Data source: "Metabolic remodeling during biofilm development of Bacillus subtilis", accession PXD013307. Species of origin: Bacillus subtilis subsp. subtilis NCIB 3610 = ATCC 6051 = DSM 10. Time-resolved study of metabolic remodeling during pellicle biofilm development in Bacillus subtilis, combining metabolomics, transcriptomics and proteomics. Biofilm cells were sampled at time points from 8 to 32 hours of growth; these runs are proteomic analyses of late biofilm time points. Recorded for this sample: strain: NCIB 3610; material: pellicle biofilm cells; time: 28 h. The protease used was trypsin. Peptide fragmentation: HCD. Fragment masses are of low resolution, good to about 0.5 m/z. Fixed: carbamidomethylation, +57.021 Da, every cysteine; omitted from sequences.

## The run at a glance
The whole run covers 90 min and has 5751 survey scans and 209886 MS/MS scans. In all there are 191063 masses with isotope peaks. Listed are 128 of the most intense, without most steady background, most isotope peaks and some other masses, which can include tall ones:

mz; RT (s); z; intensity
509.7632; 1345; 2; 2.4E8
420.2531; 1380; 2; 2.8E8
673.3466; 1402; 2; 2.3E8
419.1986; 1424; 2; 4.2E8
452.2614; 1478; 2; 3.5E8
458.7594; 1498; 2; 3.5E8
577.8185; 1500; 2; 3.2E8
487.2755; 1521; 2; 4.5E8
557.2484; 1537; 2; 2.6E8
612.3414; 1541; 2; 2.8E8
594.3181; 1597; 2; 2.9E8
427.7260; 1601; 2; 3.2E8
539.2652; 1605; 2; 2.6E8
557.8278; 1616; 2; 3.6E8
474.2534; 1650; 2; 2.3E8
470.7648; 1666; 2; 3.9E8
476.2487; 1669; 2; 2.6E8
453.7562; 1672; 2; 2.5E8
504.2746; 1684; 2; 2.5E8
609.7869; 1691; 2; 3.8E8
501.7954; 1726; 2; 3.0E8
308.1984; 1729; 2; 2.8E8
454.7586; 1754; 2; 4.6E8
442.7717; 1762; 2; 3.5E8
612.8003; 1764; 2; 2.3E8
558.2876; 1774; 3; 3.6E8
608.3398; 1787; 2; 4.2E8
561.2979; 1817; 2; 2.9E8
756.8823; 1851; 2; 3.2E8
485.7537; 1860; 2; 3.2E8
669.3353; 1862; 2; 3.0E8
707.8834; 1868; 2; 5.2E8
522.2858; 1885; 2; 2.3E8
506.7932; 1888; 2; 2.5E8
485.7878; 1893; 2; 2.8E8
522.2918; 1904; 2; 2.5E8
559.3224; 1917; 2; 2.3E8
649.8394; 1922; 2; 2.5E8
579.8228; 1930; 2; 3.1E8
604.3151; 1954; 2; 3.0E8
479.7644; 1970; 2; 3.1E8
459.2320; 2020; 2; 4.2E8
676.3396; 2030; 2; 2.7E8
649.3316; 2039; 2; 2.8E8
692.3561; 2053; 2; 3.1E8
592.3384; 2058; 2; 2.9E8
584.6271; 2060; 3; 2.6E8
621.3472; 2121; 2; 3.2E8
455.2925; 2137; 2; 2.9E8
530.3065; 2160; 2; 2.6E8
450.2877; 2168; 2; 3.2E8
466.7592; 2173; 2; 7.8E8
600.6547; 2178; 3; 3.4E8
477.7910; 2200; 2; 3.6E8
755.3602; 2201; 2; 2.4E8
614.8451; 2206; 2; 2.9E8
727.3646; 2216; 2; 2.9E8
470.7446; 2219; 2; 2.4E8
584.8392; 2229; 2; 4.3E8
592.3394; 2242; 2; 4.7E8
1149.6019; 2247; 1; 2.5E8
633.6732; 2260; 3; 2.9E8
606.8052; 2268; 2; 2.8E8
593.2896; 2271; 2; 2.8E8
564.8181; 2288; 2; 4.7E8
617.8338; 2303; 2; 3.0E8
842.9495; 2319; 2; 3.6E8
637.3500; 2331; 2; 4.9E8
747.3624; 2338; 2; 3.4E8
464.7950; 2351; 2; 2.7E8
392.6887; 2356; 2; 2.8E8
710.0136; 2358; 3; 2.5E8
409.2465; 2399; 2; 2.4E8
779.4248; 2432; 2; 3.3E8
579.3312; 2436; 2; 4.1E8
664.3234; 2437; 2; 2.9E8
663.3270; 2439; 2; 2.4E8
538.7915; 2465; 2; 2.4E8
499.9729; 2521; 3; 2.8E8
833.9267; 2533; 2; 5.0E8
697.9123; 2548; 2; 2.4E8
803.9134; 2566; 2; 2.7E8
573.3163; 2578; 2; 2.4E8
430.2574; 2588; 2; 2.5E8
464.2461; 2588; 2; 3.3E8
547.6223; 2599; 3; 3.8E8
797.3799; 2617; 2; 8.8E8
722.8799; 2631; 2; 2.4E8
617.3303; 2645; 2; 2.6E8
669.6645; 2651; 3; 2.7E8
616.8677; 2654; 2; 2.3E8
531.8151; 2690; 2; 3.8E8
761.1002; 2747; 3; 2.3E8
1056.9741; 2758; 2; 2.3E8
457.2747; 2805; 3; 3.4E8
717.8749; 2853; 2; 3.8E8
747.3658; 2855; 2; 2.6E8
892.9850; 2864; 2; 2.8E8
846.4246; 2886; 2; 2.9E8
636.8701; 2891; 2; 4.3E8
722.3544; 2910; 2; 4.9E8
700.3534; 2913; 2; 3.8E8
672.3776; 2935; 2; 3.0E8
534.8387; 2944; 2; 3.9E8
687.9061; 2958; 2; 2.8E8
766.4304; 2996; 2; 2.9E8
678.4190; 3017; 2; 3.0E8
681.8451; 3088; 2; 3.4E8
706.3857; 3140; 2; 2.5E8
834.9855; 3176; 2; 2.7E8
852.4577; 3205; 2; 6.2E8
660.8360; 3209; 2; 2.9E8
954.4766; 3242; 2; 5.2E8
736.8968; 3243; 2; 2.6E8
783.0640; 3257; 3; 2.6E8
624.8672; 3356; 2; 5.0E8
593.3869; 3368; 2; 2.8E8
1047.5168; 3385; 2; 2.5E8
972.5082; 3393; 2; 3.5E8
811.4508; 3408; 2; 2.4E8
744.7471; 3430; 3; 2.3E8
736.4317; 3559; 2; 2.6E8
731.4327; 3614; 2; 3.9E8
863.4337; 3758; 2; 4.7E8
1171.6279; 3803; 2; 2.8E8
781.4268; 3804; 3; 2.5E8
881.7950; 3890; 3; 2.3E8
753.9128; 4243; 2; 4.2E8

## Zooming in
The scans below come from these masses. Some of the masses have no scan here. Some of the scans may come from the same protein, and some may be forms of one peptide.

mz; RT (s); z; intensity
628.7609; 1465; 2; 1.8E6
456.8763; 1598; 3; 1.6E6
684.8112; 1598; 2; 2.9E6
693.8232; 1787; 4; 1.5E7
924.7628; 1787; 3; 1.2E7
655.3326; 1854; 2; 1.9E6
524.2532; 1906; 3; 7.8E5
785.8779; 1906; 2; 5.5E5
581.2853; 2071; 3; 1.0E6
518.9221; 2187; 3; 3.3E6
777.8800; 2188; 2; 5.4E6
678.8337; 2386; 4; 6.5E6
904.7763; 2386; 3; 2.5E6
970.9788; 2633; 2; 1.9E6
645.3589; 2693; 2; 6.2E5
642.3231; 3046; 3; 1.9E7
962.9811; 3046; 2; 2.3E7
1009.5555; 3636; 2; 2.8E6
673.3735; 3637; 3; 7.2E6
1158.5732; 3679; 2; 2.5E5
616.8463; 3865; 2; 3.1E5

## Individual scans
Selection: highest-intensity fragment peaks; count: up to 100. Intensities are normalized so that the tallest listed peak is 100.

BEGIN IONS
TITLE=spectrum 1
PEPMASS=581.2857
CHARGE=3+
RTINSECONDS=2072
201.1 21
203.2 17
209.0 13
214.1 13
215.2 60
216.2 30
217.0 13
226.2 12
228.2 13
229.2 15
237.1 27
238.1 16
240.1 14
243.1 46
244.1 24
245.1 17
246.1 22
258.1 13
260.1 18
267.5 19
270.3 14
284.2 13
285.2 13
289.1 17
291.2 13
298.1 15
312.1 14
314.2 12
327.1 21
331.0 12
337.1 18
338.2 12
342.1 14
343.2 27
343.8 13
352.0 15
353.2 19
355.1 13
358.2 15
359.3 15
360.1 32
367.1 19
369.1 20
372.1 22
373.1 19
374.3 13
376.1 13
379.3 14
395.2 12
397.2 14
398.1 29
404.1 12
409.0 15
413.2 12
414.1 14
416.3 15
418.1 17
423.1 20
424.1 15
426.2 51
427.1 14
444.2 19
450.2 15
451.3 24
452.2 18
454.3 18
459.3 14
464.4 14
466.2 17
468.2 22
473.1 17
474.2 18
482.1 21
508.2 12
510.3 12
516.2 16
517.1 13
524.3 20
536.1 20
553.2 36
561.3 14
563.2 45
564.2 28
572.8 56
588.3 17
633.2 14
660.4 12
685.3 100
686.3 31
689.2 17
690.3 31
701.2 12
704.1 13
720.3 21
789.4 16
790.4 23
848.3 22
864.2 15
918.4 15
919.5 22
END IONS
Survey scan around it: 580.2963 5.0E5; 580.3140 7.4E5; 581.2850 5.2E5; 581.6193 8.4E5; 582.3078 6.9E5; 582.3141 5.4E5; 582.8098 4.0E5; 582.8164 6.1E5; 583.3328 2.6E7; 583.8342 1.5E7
Peaks accounted for: y2 at 260.1, b3 at 289.1, b4 at 360.1, b5 at 459.3, b6 at 516.2, y5 at 588.3, y6 at 685.3, y6 M+1 at 686.3, y7 at 848.3
Plausible peptides:
  SSNAVGYTNYPDNVIK - 0.99

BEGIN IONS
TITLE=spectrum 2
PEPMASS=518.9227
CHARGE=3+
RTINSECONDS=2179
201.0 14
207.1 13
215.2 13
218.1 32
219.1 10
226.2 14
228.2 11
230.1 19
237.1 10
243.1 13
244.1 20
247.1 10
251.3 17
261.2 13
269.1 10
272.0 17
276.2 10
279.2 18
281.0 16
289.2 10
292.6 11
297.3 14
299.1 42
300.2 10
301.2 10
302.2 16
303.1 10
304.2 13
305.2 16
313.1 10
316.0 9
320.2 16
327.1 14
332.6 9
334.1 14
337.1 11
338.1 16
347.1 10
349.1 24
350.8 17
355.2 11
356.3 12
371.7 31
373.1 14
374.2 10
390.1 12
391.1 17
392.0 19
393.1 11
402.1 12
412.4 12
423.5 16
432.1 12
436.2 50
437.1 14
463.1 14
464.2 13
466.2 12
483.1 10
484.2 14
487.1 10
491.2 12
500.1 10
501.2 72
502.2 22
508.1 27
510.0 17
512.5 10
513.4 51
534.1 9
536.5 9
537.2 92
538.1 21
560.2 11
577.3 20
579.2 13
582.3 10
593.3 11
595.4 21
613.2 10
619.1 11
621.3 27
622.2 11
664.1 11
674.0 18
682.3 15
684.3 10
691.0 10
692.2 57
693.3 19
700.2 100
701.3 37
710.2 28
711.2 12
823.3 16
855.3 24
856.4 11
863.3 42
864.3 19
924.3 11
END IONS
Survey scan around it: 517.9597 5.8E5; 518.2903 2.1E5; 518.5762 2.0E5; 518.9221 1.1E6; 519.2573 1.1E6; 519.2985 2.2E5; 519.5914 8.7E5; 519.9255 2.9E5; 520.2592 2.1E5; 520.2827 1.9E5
Peaks accounted for: y2-NH3 at 201.0, y2 at 218.1, b2 at 230.1, y3 at 349.1, y6(2+) at 350.8, y7(2+) at 432.1, y4 at 436.2, y4 M+1 at 437.1, b4 at 508.1, y5 at 537.2, y5 M+1 at 538.1, b9(2+) at 560.2, b5 at 621.3, b5 M+1 at 622.2, b6 at 692.2, b6 M+1 at 693.3, y6 at 700.2, y6 M+1 at 701.3, b7 at 855.3, b7 M+1 at 856.4, y7 at 863.3, y7 M+1 at 864.3
Plausible peptides:
  TKYDLAYYTSMAK - 0.99

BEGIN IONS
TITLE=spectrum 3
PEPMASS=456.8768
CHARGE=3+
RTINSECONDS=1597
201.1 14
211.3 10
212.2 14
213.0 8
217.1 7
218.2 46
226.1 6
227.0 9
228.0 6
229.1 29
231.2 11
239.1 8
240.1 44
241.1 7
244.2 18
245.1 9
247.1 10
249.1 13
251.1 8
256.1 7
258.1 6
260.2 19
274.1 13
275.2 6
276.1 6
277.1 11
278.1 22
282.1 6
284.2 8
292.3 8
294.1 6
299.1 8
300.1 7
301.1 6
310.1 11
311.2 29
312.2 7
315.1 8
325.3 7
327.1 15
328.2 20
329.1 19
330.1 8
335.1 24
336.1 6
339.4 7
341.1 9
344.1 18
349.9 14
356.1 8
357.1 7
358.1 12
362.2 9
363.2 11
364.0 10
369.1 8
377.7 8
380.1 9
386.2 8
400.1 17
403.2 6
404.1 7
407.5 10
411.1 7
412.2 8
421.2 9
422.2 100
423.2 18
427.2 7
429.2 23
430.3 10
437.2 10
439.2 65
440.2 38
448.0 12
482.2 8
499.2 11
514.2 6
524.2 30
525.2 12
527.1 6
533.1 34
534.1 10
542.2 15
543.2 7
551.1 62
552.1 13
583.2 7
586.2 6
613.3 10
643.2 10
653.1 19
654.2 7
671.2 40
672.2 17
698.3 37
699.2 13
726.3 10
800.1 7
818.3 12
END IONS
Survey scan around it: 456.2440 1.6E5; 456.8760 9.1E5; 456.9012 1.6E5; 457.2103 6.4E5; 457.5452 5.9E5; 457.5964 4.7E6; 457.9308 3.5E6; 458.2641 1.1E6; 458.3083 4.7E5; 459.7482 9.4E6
Peaks accounted for: b2-H2O at 274.1, y5(2+) at 276.1, y2 at 278.1, y3 at 335.1, y6(2+) at 349.9, y4-H2O at 404.1, y4 at 422.2, y4 M+1 at 423.2, a3 at 427.2, b3-H2O at 437.2, a4 at 514.2, b4-H2O at 524.2, b4 at 542.2, b4 M+1 at 543.2, y5 at 551.1, y5 M+1 at 552.1, b5 at 671.2, b5 M+1 at 672.2, y6 at 698.3, y6 M+1 at 699.2, b6 at 818.3
Plausible peptides:
  KYYSEFESGMK - 0.99

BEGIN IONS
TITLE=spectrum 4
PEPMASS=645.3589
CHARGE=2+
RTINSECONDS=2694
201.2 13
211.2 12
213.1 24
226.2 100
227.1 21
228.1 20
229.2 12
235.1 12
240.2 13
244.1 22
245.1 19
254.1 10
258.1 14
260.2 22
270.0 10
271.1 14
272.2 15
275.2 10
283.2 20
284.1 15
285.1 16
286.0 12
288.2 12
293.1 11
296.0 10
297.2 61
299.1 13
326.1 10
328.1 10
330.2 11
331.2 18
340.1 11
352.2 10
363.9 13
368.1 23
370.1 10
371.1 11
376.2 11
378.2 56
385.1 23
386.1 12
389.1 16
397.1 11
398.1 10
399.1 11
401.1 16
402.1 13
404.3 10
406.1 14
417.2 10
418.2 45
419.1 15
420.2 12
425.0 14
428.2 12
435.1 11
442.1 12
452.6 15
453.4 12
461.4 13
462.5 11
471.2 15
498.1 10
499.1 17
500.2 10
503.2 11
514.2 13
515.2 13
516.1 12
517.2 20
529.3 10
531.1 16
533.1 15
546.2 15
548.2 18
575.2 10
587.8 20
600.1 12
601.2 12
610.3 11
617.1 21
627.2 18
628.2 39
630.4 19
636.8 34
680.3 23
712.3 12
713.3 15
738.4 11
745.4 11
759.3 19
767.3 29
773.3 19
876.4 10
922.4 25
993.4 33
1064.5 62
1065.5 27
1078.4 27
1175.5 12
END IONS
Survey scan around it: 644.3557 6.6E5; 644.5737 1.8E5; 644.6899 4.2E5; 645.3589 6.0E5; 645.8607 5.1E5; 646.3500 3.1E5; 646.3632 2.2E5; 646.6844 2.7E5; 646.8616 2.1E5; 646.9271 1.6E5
Peaks accounted for: b2 at 226.2, y2 at 260.2, b3 at 297.2, y3 at 331.2, a4 at 340.1, b4 at 368.1, y4 at 418.2, y4 M+1 at 419.1, a5 at 503.2, b5-NH3 at 514.2, y5 at 517.2, b5 at 531.1, y6 at 630.4, prec-H2O(2+) at 636.8, y7 at 759.3, b7 at 773.3, y8 at 922.4, y9 at 993.4, y10 at 1064.5, y10 M+1 at 1065.5
Plausible peptides:
  PQAAYELVSALK - 0.99

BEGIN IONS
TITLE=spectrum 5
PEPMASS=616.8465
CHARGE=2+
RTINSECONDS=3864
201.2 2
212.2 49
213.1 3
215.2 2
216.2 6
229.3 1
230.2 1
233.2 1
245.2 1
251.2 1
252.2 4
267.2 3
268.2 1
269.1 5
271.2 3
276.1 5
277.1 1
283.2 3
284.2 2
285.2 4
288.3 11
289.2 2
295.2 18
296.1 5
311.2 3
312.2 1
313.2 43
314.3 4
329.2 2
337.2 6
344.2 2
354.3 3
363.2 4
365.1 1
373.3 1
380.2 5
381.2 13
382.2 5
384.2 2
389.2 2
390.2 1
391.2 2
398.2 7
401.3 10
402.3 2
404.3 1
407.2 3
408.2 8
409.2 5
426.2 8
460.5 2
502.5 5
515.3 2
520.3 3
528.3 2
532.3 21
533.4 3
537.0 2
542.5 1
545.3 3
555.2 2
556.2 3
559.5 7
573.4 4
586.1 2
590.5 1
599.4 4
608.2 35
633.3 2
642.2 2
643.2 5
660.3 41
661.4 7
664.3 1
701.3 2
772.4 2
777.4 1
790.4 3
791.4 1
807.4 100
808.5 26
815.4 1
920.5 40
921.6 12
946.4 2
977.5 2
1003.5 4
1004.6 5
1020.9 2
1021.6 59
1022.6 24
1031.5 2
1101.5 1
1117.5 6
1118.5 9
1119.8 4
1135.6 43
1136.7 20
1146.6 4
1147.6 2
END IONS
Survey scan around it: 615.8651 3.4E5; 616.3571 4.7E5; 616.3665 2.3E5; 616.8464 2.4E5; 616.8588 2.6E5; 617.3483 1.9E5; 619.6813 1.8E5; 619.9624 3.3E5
Peaks accounted for: b2 at 212.2, y2-NH3 at 271.2, a3 at 285.2, y2 at 288.3, b3-H2O at 295.2, b3 at 313.2, a4 at 398.2, y3 at 401.3, y3 M+1 at 402.3, b4-H2O at 408.2, b4 at 426.2, y4 at 532.3, y4 M+1 at 533.4, a5 at 545.3, b5-NH3 at 556.2, b5 at 573.4, prec-H2O(2+) at 608.2, y5-NH3 at 643.2, y5 at 660.3, y5 M+1 at 661.4, y6-NH3 at 790.4, y6-NH3 M+1 at 791.4, y6 at 807.4, y6 M+1 at 808.5, y7 at 920.5, y7 M+1 at 921.6, y8-H2O at 1003.5, y8-NH3 at 1004.6, y8 at 1021.6, y8 M+1 at 1022.6, y9-H2O at 1117.5, y9-NH3 at 1118.5, y9 at 1135.6, y9 M+1 at 1136.7
Plausible peptides:
  PNTLFQMLLR - 0.99

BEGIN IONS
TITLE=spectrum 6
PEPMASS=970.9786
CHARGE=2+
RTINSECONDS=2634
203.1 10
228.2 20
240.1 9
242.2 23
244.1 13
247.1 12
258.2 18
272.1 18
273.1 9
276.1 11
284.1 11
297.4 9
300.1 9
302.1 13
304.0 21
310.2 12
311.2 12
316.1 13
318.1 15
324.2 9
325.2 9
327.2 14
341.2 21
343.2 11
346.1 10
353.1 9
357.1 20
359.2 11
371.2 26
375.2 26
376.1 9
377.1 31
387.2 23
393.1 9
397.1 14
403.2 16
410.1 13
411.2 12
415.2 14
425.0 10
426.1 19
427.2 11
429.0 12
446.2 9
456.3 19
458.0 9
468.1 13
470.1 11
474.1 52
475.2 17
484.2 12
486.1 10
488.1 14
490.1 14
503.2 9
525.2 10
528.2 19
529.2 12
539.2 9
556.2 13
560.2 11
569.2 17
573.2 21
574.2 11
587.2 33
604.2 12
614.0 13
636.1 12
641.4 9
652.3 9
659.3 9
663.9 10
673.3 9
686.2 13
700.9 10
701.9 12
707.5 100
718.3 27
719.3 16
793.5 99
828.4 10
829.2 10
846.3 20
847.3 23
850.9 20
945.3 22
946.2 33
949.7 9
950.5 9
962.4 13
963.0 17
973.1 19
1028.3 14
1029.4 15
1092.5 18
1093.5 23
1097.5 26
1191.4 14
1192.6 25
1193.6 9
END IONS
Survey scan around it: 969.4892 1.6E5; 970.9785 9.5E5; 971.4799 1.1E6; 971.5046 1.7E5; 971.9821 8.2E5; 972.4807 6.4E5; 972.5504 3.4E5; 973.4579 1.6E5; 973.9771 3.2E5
Peaks accounted for: a3 at 228.2, y2 at 276.1, a4 at 343.2, b4-H2O at 353.1, b4 at 371.2, y3 at 377.1, a5 at 474.1, b5-H2O at 484.2, y4 at 490.1, b6 at 573.2, y5-NH3 at 587.2, y5 at 604.2, b7 at 686.2, y6 at 718.3, y6 M+1 at 719.3, y7 at 846.3, y8 at 945.3, y9 at 1092.5
Plausible peptides:
  VVGDMALYM[Oxidation]VQNNLTEK - 0.99

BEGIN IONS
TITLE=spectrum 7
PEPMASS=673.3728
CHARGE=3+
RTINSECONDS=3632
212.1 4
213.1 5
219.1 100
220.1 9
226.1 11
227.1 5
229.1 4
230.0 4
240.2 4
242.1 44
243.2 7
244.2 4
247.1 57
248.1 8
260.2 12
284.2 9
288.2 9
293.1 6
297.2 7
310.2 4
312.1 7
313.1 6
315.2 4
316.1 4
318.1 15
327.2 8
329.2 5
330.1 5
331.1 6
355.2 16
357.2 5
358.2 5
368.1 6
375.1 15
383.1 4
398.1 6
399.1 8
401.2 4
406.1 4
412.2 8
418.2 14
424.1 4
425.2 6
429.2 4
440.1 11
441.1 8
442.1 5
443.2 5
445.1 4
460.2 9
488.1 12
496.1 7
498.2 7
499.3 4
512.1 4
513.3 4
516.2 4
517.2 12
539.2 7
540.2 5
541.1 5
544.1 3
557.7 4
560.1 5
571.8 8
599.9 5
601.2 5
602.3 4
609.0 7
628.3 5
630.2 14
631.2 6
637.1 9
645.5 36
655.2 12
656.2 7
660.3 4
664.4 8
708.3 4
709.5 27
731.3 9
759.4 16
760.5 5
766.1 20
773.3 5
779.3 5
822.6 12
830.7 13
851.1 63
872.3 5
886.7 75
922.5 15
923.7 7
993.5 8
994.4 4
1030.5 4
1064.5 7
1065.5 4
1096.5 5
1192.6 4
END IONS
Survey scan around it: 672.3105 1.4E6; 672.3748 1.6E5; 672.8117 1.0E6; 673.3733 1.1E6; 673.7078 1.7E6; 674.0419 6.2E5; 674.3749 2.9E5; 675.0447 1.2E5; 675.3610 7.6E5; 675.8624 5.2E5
Against scan 4, this peptide measures about 728.39 Da heavier. Recurring here: that scan's y2, y3, y4, y5, y7, y8, y9 and y10. Shifted by that mass: that scan's b4 to 1096.5 (b11 here).
Peaks accounted for: a2 at 219.1, y2-H2O at 242.1, b2 at 247.1, y2 at 260.2, b3 at 318.1, y3 at 331.1, b4 at 375.1, y4-NH3 at 401.2, y4 at 418.2, a5 at 460.2, b5 at 488.1, b10(2+) at 513.3, y5 at 517.2, b6 at 601.2, b12(2+) or y6 at 630.2, y12(2+) at 645.5, y13(2+) at 709.5, y7 at 759.4, y7 M+1 at 760.5, y14(2+) at 766.1, y15(2+) at 822.6, y16(2+) at 851.1, y17(2+) at 886.7, y8 at 922.5, y9 at 993.5, y9 M+1 at 994.4, y10 at 1064.5, y10 M+1 at 1065.5, b11 at 1096.5, y11 at 1192.6
Plausible peptides:
  DMAGLLKPQAAYELVSALK - 0.99

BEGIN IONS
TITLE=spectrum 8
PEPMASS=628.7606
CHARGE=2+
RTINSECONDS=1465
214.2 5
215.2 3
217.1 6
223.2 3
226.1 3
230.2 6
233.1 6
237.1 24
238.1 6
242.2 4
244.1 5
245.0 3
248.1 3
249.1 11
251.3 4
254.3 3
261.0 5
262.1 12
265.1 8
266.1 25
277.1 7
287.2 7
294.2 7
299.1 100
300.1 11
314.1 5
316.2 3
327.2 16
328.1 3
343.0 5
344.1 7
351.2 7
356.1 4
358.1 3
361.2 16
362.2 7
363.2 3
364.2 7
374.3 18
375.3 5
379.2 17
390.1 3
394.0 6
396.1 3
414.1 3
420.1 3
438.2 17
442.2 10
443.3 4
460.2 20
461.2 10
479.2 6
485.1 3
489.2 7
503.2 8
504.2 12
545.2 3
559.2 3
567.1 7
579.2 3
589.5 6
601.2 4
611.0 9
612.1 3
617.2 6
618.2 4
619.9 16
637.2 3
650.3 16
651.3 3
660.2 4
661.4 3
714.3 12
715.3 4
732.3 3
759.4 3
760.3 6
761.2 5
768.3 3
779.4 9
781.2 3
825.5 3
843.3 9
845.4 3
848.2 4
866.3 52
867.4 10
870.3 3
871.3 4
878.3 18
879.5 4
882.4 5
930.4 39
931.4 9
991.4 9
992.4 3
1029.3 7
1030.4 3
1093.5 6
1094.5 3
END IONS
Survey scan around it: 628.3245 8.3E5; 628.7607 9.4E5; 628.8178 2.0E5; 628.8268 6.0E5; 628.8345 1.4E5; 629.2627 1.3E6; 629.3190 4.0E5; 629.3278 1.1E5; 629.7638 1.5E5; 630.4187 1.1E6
Peaks accounted for: y2-NH3 at 277.1, y2 at 294.2, a2 at 299.1, b2 at 327.2, y3 at 351.2, b3-H2O at 396.1, b3 at 414.1, y4 at 438.2, prec-H2O(2+) at 619.9, y6 at 714.3, y6 M+1 at 715.3, y7 at 843.3, a7 at 878.3, y8 at 930.4, y8 M+1 at 931.4, y9 at 1093.5, y9 M+1 at 1094.5
Plausible peptides:
  YYSEFESGM[Oxidation]K - 0.99

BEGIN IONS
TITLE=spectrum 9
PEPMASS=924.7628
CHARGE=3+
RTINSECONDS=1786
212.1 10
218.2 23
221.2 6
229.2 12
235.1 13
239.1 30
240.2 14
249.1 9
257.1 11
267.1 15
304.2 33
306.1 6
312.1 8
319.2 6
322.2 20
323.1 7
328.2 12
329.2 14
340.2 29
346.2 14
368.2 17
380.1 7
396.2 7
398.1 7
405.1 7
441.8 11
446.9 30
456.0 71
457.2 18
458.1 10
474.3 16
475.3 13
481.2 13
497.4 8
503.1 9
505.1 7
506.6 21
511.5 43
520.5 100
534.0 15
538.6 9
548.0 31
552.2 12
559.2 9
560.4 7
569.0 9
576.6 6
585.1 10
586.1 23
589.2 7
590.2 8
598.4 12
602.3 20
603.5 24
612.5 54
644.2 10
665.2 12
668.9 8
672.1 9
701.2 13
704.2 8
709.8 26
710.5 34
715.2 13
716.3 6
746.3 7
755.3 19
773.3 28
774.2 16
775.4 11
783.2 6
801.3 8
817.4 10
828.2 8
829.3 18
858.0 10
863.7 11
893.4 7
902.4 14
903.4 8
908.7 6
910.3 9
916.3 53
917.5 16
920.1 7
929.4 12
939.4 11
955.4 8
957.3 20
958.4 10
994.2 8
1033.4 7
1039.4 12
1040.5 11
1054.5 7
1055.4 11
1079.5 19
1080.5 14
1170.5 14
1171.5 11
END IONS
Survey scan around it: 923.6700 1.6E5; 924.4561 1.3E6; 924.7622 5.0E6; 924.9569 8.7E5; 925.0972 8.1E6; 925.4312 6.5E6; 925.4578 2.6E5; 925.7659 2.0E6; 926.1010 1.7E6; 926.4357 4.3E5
Peaks accounted for: b4(2+) at 212.1, y2 at 218.2, b3-H2O at 304.2, b3 at 322.2, y3-H2O at 328.2, y3-NH3 at 329.2, y3 at 346.2, b4-H2O at 405.1, y4 at 474.3, b9(2+) at 548.0, b5 at 552.2, y5 at 602.3, b10(2+) at 612.5, b6 at 665.2, y13(2+) at 709.8, y6 at 715.2, y6 M+1 at 716.3, b14(2+) at 783.2, b7 at 828.2, y7 at 829.3, y16(2+) at 908.7, y8 at 916.3, b8-H2O at 939.4, b8 at 957.3, b8 M+1 at 958.4, y18(2+) at 1054.5, y9 at 1079.5, y9 M+1 at 1080.5
Plausible peptides:
  SPHTEIYEHEMPGGQYSNLQQQAK - 0.99

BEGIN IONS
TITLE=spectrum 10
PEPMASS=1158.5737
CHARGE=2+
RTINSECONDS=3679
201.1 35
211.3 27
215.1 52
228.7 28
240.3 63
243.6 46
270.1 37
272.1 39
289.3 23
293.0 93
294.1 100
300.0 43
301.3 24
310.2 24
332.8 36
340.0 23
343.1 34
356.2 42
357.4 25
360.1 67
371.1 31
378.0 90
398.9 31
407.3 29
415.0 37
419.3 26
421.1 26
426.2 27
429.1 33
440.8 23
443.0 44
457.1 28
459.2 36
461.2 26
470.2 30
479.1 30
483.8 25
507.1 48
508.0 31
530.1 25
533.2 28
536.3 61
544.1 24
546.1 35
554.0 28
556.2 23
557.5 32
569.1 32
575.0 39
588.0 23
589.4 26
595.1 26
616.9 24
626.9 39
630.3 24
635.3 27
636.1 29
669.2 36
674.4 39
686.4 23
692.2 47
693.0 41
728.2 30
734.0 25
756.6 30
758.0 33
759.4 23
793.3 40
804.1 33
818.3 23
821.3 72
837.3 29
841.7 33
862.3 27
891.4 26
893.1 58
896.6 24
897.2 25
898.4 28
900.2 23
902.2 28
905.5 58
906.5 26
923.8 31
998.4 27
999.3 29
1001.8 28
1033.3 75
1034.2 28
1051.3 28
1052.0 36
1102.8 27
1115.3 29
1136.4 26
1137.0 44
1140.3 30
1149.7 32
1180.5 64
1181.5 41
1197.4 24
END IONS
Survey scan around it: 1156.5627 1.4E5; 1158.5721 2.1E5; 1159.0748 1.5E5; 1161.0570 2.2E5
Peaks accounted for: b2 at 215.1, y2 at 294.1, b3-H2O at 360.1, b3 at 378.0, y3 at 407.3, a4 at 479.1, b4 at 507.1, y4 at 536.3, b5 or y5 at 635.3, b6 at 692.2, b7 at 821.3, b8-NH3 at 891.4, y16(2+) at 905.5, y9 at 1033.3, y9 M+1 at 1034.2, b10 at 1136.4, prec-H2O(2+) at 1149.7, y10 at 1180.5, y10 M+1 at 1181.5
Plausible peptides:
  DVYEKGESLDFPDSVVELFK - 0.99

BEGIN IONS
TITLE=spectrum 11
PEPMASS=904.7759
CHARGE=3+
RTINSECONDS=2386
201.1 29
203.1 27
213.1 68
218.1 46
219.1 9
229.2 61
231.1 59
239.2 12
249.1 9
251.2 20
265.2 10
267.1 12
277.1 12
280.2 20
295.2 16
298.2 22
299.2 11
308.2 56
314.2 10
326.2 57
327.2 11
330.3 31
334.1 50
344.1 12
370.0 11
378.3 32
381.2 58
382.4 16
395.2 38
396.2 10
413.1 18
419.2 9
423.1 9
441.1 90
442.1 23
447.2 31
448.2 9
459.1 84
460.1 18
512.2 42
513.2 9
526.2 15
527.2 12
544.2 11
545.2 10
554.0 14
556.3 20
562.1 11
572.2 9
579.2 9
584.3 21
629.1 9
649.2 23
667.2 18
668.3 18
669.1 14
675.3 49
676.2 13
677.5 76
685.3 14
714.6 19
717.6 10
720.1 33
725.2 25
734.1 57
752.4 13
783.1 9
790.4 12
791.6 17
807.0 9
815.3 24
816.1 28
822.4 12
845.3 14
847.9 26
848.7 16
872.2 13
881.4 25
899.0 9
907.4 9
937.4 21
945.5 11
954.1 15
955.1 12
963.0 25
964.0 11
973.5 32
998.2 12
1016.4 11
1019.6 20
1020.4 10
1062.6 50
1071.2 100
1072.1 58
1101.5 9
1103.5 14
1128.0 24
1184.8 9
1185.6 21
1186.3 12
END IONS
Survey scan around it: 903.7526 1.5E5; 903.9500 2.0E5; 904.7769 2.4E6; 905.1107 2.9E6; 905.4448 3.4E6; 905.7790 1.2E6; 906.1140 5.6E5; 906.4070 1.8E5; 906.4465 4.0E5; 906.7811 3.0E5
Peaks accounted for: y2-NH3 at 201.1, a2 at 203.1, b2-H2O at 213.1, y2 at 218.1, b2 at 231.1, b3 at 344.1, y3 at 381.2, y3 M+1 at 382.4, b4-H2O at 441.1, b4-H2O M+1 at 442.1, b4 at 459.1, b4 M+1 at 460.1, y4 at 512.2, y4 M+1 at 513.2, b5 at 572.2, y5 at 675.3, y5 M+1 at 676.2, y7 at 845.3, y15(2+) at 847.9, prec-H2O(3+) at 899.0, b18(2+) at 963.0, y9 at 1016.4, b19(2+) at 1019.6, y19(2+) at 1071.2, y10 at 1103.5, y20(2+) at 1128.0, y21(2+) at 1185.6
Plausible peptides:
  ETIDIPVHLHTHDTSGNGIYMYAK - 0.99

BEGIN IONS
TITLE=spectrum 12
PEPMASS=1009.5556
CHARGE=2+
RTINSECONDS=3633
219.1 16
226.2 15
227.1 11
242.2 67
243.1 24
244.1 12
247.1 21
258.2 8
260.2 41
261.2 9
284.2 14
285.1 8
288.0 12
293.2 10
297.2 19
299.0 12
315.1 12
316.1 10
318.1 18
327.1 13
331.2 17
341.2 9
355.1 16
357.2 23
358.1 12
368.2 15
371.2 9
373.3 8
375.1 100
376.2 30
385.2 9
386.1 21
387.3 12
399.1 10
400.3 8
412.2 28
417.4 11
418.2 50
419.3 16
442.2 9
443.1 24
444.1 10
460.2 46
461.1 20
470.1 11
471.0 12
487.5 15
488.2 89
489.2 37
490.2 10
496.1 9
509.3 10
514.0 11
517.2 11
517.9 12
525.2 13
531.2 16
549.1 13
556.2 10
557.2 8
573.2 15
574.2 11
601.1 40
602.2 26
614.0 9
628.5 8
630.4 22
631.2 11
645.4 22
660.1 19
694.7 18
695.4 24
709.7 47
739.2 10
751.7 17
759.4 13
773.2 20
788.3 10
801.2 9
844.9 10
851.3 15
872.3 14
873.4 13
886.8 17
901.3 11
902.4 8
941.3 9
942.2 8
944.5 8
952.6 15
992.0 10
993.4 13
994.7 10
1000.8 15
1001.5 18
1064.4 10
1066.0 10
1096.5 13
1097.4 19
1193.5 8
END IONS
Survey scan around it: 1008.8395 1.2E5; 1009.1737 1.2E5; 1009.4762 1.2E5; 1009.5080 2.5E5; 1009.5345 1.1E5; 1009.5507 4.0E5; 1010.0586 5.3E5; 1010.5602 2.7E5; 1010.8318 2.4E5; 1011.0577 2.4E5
Same neutral mass as scan 7, in a different charge state and at about the same time. Shared peaks include scan 7's b6, b11, y2, y3, y4, y5, y7 and y13(2+).
Peaks accounted for: a2 at 219.1, y2-H2O at 242.2, b2 at 247.1, y2 at 260.2, b3 at 318.1, y3 at 331.2, b4 at 375.1, b4 M+1 at 376.2, y4 at 418.2, y4 M+1 at 419.3, a5 at 460.2, b5 at 488.2, b5 M+1 at 489.2, y5 at 517.2, b6 at 601.1, y6 at 630.4, y6 M+1 at 631.2, y13(2+) at 709.7, y7 at 759.4, b11 at 1096.5
Plausible peptides:
  DMAGLLKPQAAYELVSALK - 0.99

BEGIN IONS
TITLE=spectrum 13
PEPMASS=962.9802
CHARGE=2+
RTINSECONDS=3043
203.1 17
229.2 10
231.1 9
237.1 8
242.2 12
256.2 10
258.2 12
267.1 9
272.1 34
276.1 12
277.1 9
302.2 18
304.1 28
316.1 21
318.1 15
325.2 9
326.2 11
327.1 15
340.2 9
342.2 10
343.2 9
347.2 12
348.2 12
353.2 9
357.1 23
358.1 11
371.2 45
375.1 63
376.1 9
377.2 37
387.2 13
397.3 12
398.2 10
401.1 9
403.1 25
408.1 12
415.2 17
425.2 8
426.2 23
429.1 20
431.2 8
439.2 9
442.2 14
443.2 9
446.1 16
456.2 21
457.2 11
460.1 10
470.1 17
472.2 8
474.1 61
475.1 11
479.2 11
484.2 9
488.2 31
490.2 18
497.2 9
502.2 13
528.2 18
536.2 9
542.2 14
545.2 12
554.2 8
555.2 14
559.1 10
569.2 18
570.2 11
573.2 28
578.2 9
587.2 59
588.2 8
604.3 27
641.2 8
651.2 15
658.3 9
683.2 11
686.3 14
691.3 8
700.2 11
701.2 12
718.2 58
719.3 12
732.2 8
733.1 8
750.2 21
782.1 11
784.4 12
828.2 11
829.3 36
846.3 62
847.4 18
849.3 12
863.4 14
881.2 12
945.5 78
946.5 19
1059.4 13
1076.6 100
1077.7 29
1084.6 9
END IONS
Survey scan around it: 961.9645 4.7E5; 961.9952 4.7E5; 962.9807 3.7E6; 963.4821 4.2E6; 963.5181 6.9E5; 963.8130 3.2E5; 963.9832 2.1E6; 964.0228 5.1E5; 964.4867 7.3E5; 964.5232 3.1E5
Relative to scan 6, the neutral mass is about 16.00 Da lighter. Recurring here: that scan's b7, y2, y3, y4, y5, y6, y7 and y8. Shifted by that mass: that scan's y9 to 1076.6.
Peaks accounted for: b3 at 256.2, y2 at 276.1, b4-H2O at 353.2, b4 at 371.2, y3 at 377.2, y4-H2O at 472.2, b5-H2O at 484.2, y4 at 490.2, b5 at 502.2, b6-H2O at 555.2, b6 at 573.2, y5-NH3 at 587.2, y5-NH3 M+1 at 588.2, y5 at 604.3, a7 at 658.3, b7 at 686.3, y6 at 718.2, y6 M+1 at 719.3, y7-NH3 at 829.3, y7 at 846.3, y7 M+1 at 847.4, b8 at 849.3, y8 at 945.5, y8 M+1 at 946.5, y9-NH3 at 1059.4, y9 at 1076.6, y9 M+1 at 1077.7
Plausible peptides:
  VVGDMALYMVQNNLTEK - 0.99

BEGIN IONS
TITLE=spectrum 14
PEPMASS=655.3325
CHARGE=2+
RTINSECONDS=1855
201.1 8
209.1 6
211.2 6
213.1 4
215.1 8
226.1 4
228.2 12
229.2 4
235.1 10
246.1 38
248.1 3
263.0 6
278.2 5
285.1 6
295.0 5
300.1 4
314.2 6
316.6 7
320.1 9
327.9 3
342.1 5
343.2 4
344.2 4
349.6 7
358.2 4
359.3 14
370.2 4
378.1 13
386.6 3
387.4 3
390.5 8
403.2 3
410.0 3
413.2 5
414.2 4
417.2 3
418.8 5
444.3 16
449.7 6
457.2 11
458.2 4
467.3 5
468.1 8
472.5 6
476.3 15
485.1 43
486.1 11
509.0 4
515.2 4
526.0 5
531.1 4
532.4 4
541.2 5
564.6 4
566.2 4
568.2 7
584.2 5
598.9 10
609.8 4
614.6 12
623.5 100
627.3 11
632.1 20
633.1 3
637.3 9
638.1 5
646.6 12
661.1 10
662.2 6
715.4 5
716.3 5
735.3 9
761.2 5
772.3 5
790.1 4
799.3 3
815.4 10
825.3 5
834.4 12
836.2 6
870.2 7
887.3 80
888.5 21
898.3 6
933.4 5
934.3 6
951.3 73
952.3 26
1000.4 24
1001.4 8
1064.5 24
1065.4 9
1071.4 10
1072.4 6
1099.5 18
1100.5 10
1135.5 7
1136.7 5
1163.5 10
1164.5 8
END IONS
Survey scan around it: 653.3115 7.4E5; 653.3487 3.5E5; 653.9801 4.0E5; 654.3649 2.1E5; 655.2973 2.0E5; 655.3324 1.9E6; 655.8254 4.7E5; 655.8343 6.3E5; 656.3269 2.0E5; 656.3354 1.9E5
Peaks accounted for: a2 or y2-H2O at 228.2, y2 at 246.1, y3 at 359.3, b3 at 370.2, a4 at 457.2, b4-H2O at 467.3, b4-NH3 at 468.1, b8(2+) at 476.3, b4 at 485.1, b4 M+1 at 486.1, b5 at 632.1, b5 M+1 at 633.1, prec-H2O(2+) at 646.6, y7 at 825.3, b8-H2O at 933.4, b8-NH3 at 934.3, b8 at 951.3, b8 M+1 at 952.3, b9 at 1064.5, b9 M+1 at 1065.4, b10 at 1163.5, b10 M+1 at 1164.5
Plausible peptides:
  RVNDM[Oxidation]FGDIVK - 0.99

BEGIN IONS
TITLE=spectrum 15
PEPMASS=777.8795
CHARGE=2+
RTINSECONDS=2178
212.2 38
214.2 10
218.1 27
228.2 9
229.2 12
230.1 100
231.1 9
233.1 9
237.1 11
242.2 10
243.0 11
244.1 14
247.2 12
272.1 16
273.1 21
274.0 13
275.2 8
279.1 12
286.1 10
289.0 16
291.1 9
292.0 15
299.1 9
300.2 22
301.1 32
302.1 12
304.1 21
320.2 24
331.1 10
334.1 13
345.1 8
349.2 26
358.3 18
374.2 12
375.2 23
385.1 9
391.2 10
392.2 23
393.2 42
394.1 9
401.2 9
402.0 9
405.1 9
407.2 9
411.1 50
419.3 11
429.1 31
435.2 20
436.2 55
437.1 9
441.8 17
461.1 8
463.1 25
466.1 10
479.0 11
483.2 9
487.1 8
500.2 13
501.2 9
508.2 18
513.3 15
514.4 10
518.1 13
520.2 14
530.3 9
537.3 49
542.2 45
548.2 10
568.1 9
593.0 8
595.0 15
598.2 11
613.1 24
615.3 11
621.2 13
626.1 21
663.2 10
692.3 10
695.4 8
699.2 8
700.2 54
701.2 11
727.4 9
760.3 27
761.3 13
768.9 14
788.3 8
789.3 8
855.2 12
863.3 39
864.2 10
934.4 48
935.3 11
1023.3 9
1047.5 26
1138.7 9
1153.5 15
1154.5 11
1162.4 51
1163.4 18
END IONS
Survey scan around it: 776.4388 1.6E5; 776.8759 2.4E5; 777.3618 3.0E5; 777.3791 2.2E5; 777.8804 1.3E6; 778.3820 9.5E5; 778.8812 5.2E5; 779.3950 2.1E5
The same neutral mass as scan 2, in a different charge state and at about the same time. Recurring here: that scan's b5, b6, y2, y3, y4, y5, y6 and y7.
Peaks accounted for: y2 at 218.1, b2 at 230.1, y3-H2O at 331.1, y3 at 349.2, b3-H2O at 375.2, b3 at 393.2, b3 M+1 at 394.1, y4 at 436.2, y4 M+1 at 437.1, b4 at 508.2, y5-NH3 at 520.2, y5 at 537.3, b5 at 621.2, b6 at 692.3, y6 at 700.2, y6 M+1 at 701.2, y12(2+) at 727.4, prec-H2O(2+) at 768.9, y7 at 863.3, y7 M+1 at 864.2, y8 at 934.4, y8 M+1 at 935.3, y9 at 1047.5, y10 at 1162.4, y10 M+1 at 1163.4
Plausible peptides:
  TKYDLAYYTSMAK - 0.99

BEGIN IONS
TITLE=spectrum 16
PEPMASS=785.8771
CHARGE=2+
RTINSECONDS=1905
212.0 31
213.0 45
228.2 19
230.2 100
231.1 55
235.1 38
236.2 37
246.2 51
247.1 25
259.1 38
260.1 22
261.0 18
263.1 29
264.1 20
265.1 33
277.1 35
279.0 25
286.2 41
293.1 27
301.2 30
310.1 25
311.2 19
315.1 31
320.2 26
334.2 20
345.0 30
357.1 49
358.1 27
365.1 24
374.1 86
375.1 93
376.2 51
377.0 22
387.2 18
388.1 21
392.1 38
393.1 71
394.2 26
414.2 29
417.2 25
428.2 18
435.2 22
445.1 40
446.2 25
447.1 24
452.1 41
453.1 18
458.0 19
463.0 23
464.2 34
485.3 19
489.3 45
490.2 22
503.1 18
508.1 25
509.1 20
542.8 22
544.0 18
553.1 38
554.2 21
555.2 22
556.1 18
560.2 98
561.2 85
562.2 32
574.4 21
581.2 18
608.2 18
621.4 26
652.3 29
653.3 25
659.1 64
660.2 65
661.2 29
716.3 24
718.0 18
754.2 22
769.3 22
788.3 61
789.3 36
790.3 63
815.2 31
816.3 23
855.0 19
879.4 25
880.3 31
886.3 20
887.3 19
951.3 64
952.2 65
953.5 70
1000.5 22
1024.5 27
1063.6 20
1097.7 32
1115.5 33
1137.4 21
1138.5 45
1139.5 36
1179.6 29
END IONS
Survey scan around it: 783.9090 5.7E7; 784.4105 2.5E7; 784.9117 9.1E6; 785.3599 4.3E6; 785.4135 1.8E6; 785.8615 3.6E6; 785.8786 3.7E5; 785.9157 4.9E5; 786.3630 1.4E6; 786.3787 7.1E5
Against scan 2, this peptide measures about 15.99 Da heavier. The peaks in common include scan 2's b2, b4 and b5. Shifted by that mass: that scan's y4 to 452.1, y5 to 553.1, y6 to 716.3, y7 to 879.4.
Peaks accounted for: b2-H2O at 212.0, b2 at 230.2, y3 or a3 at 365.1, b3-H2O at 375.1, b3 at 393.1, b3 M+1 at 394.2, y4-NH3 at 435.2, y4 at 452.1, b4 at 508.1, y5 at 553.1, b5 at 621.4, y6 at 716.3, y7 at 879.4, b8-H2O at 1000.5, y9 at 1063.6
Plausible peptides:
  TKYDLAYYTSM[Oxidation]AK - 0.99

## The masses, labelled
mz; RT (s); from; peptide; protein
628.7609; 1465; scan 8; YYSEFESGM[Oxidation]K; pyc
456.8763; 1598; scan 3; KYYSEFESGMK; pyc
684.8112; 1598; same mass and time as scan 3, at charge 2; KYYSEFESGMK; pyc
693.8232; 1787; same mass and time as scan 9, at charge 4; SPHTEIYEHEMPGGQYSNLQQQAK; pyc
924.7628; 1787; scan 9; SPHTEIYEHEMPGGQYSNLQQQAK; pyc
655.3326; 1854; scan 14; RVNDM[Oxidation]FGDIVK; pyc
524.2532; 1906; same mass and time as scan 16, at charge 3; TKYDLAYYTSM[Oxidation]AK; pyc
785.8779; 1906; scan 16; TKYDLAYYTSM[Oxidation]AK; pyc
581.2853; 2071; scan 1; SSNAVGYTNYPDNVIK; pyc
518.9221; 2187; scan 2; TKYDLAYYTSMAK; pyc
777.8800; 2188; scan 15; TKYDLAYYTSMAK; pyc
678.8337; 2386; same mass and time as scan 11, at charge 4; ETIDIPVHLHTHDTSGNGIYMYAK; pyc
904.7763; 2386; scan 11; ETIDIPVHLHTHDTSGNGIYMYAK; pyc
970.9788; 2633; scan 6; VVGDMALYM[Oxidation]VQNNLTEK; pyc
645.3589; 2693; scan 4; PQAAYELVSALK; pyc
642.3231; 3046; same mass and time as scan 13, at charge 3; VVGDMALYMVQNNLTEK; pyc
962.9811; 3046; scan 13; VVGDMALYMVQNNLTEK; pyc
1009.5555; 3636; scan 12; DMAGLLKPQAAYELVSALK; pyc
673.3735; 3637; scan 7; DMAGLLKPQAAYELVSALK; pyc
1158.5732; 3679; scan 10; DVYEKGESLDFPDSVVELFK; pyc
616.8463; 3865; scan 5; PNTLFQMLLR; pyc

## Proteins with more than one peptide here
- Scans 1, 2, 3, 4, 5, 6, 7, 8, 9, 10, 11, 12, 13, 14, 15 and 16: 12 peptides of Pyruvate carboxylase (pyc, Q9KWU4). These scans cover residues 606-631, 687-699, 713-755, 813-847, 864-874 and 881-917 of its 1148 residues.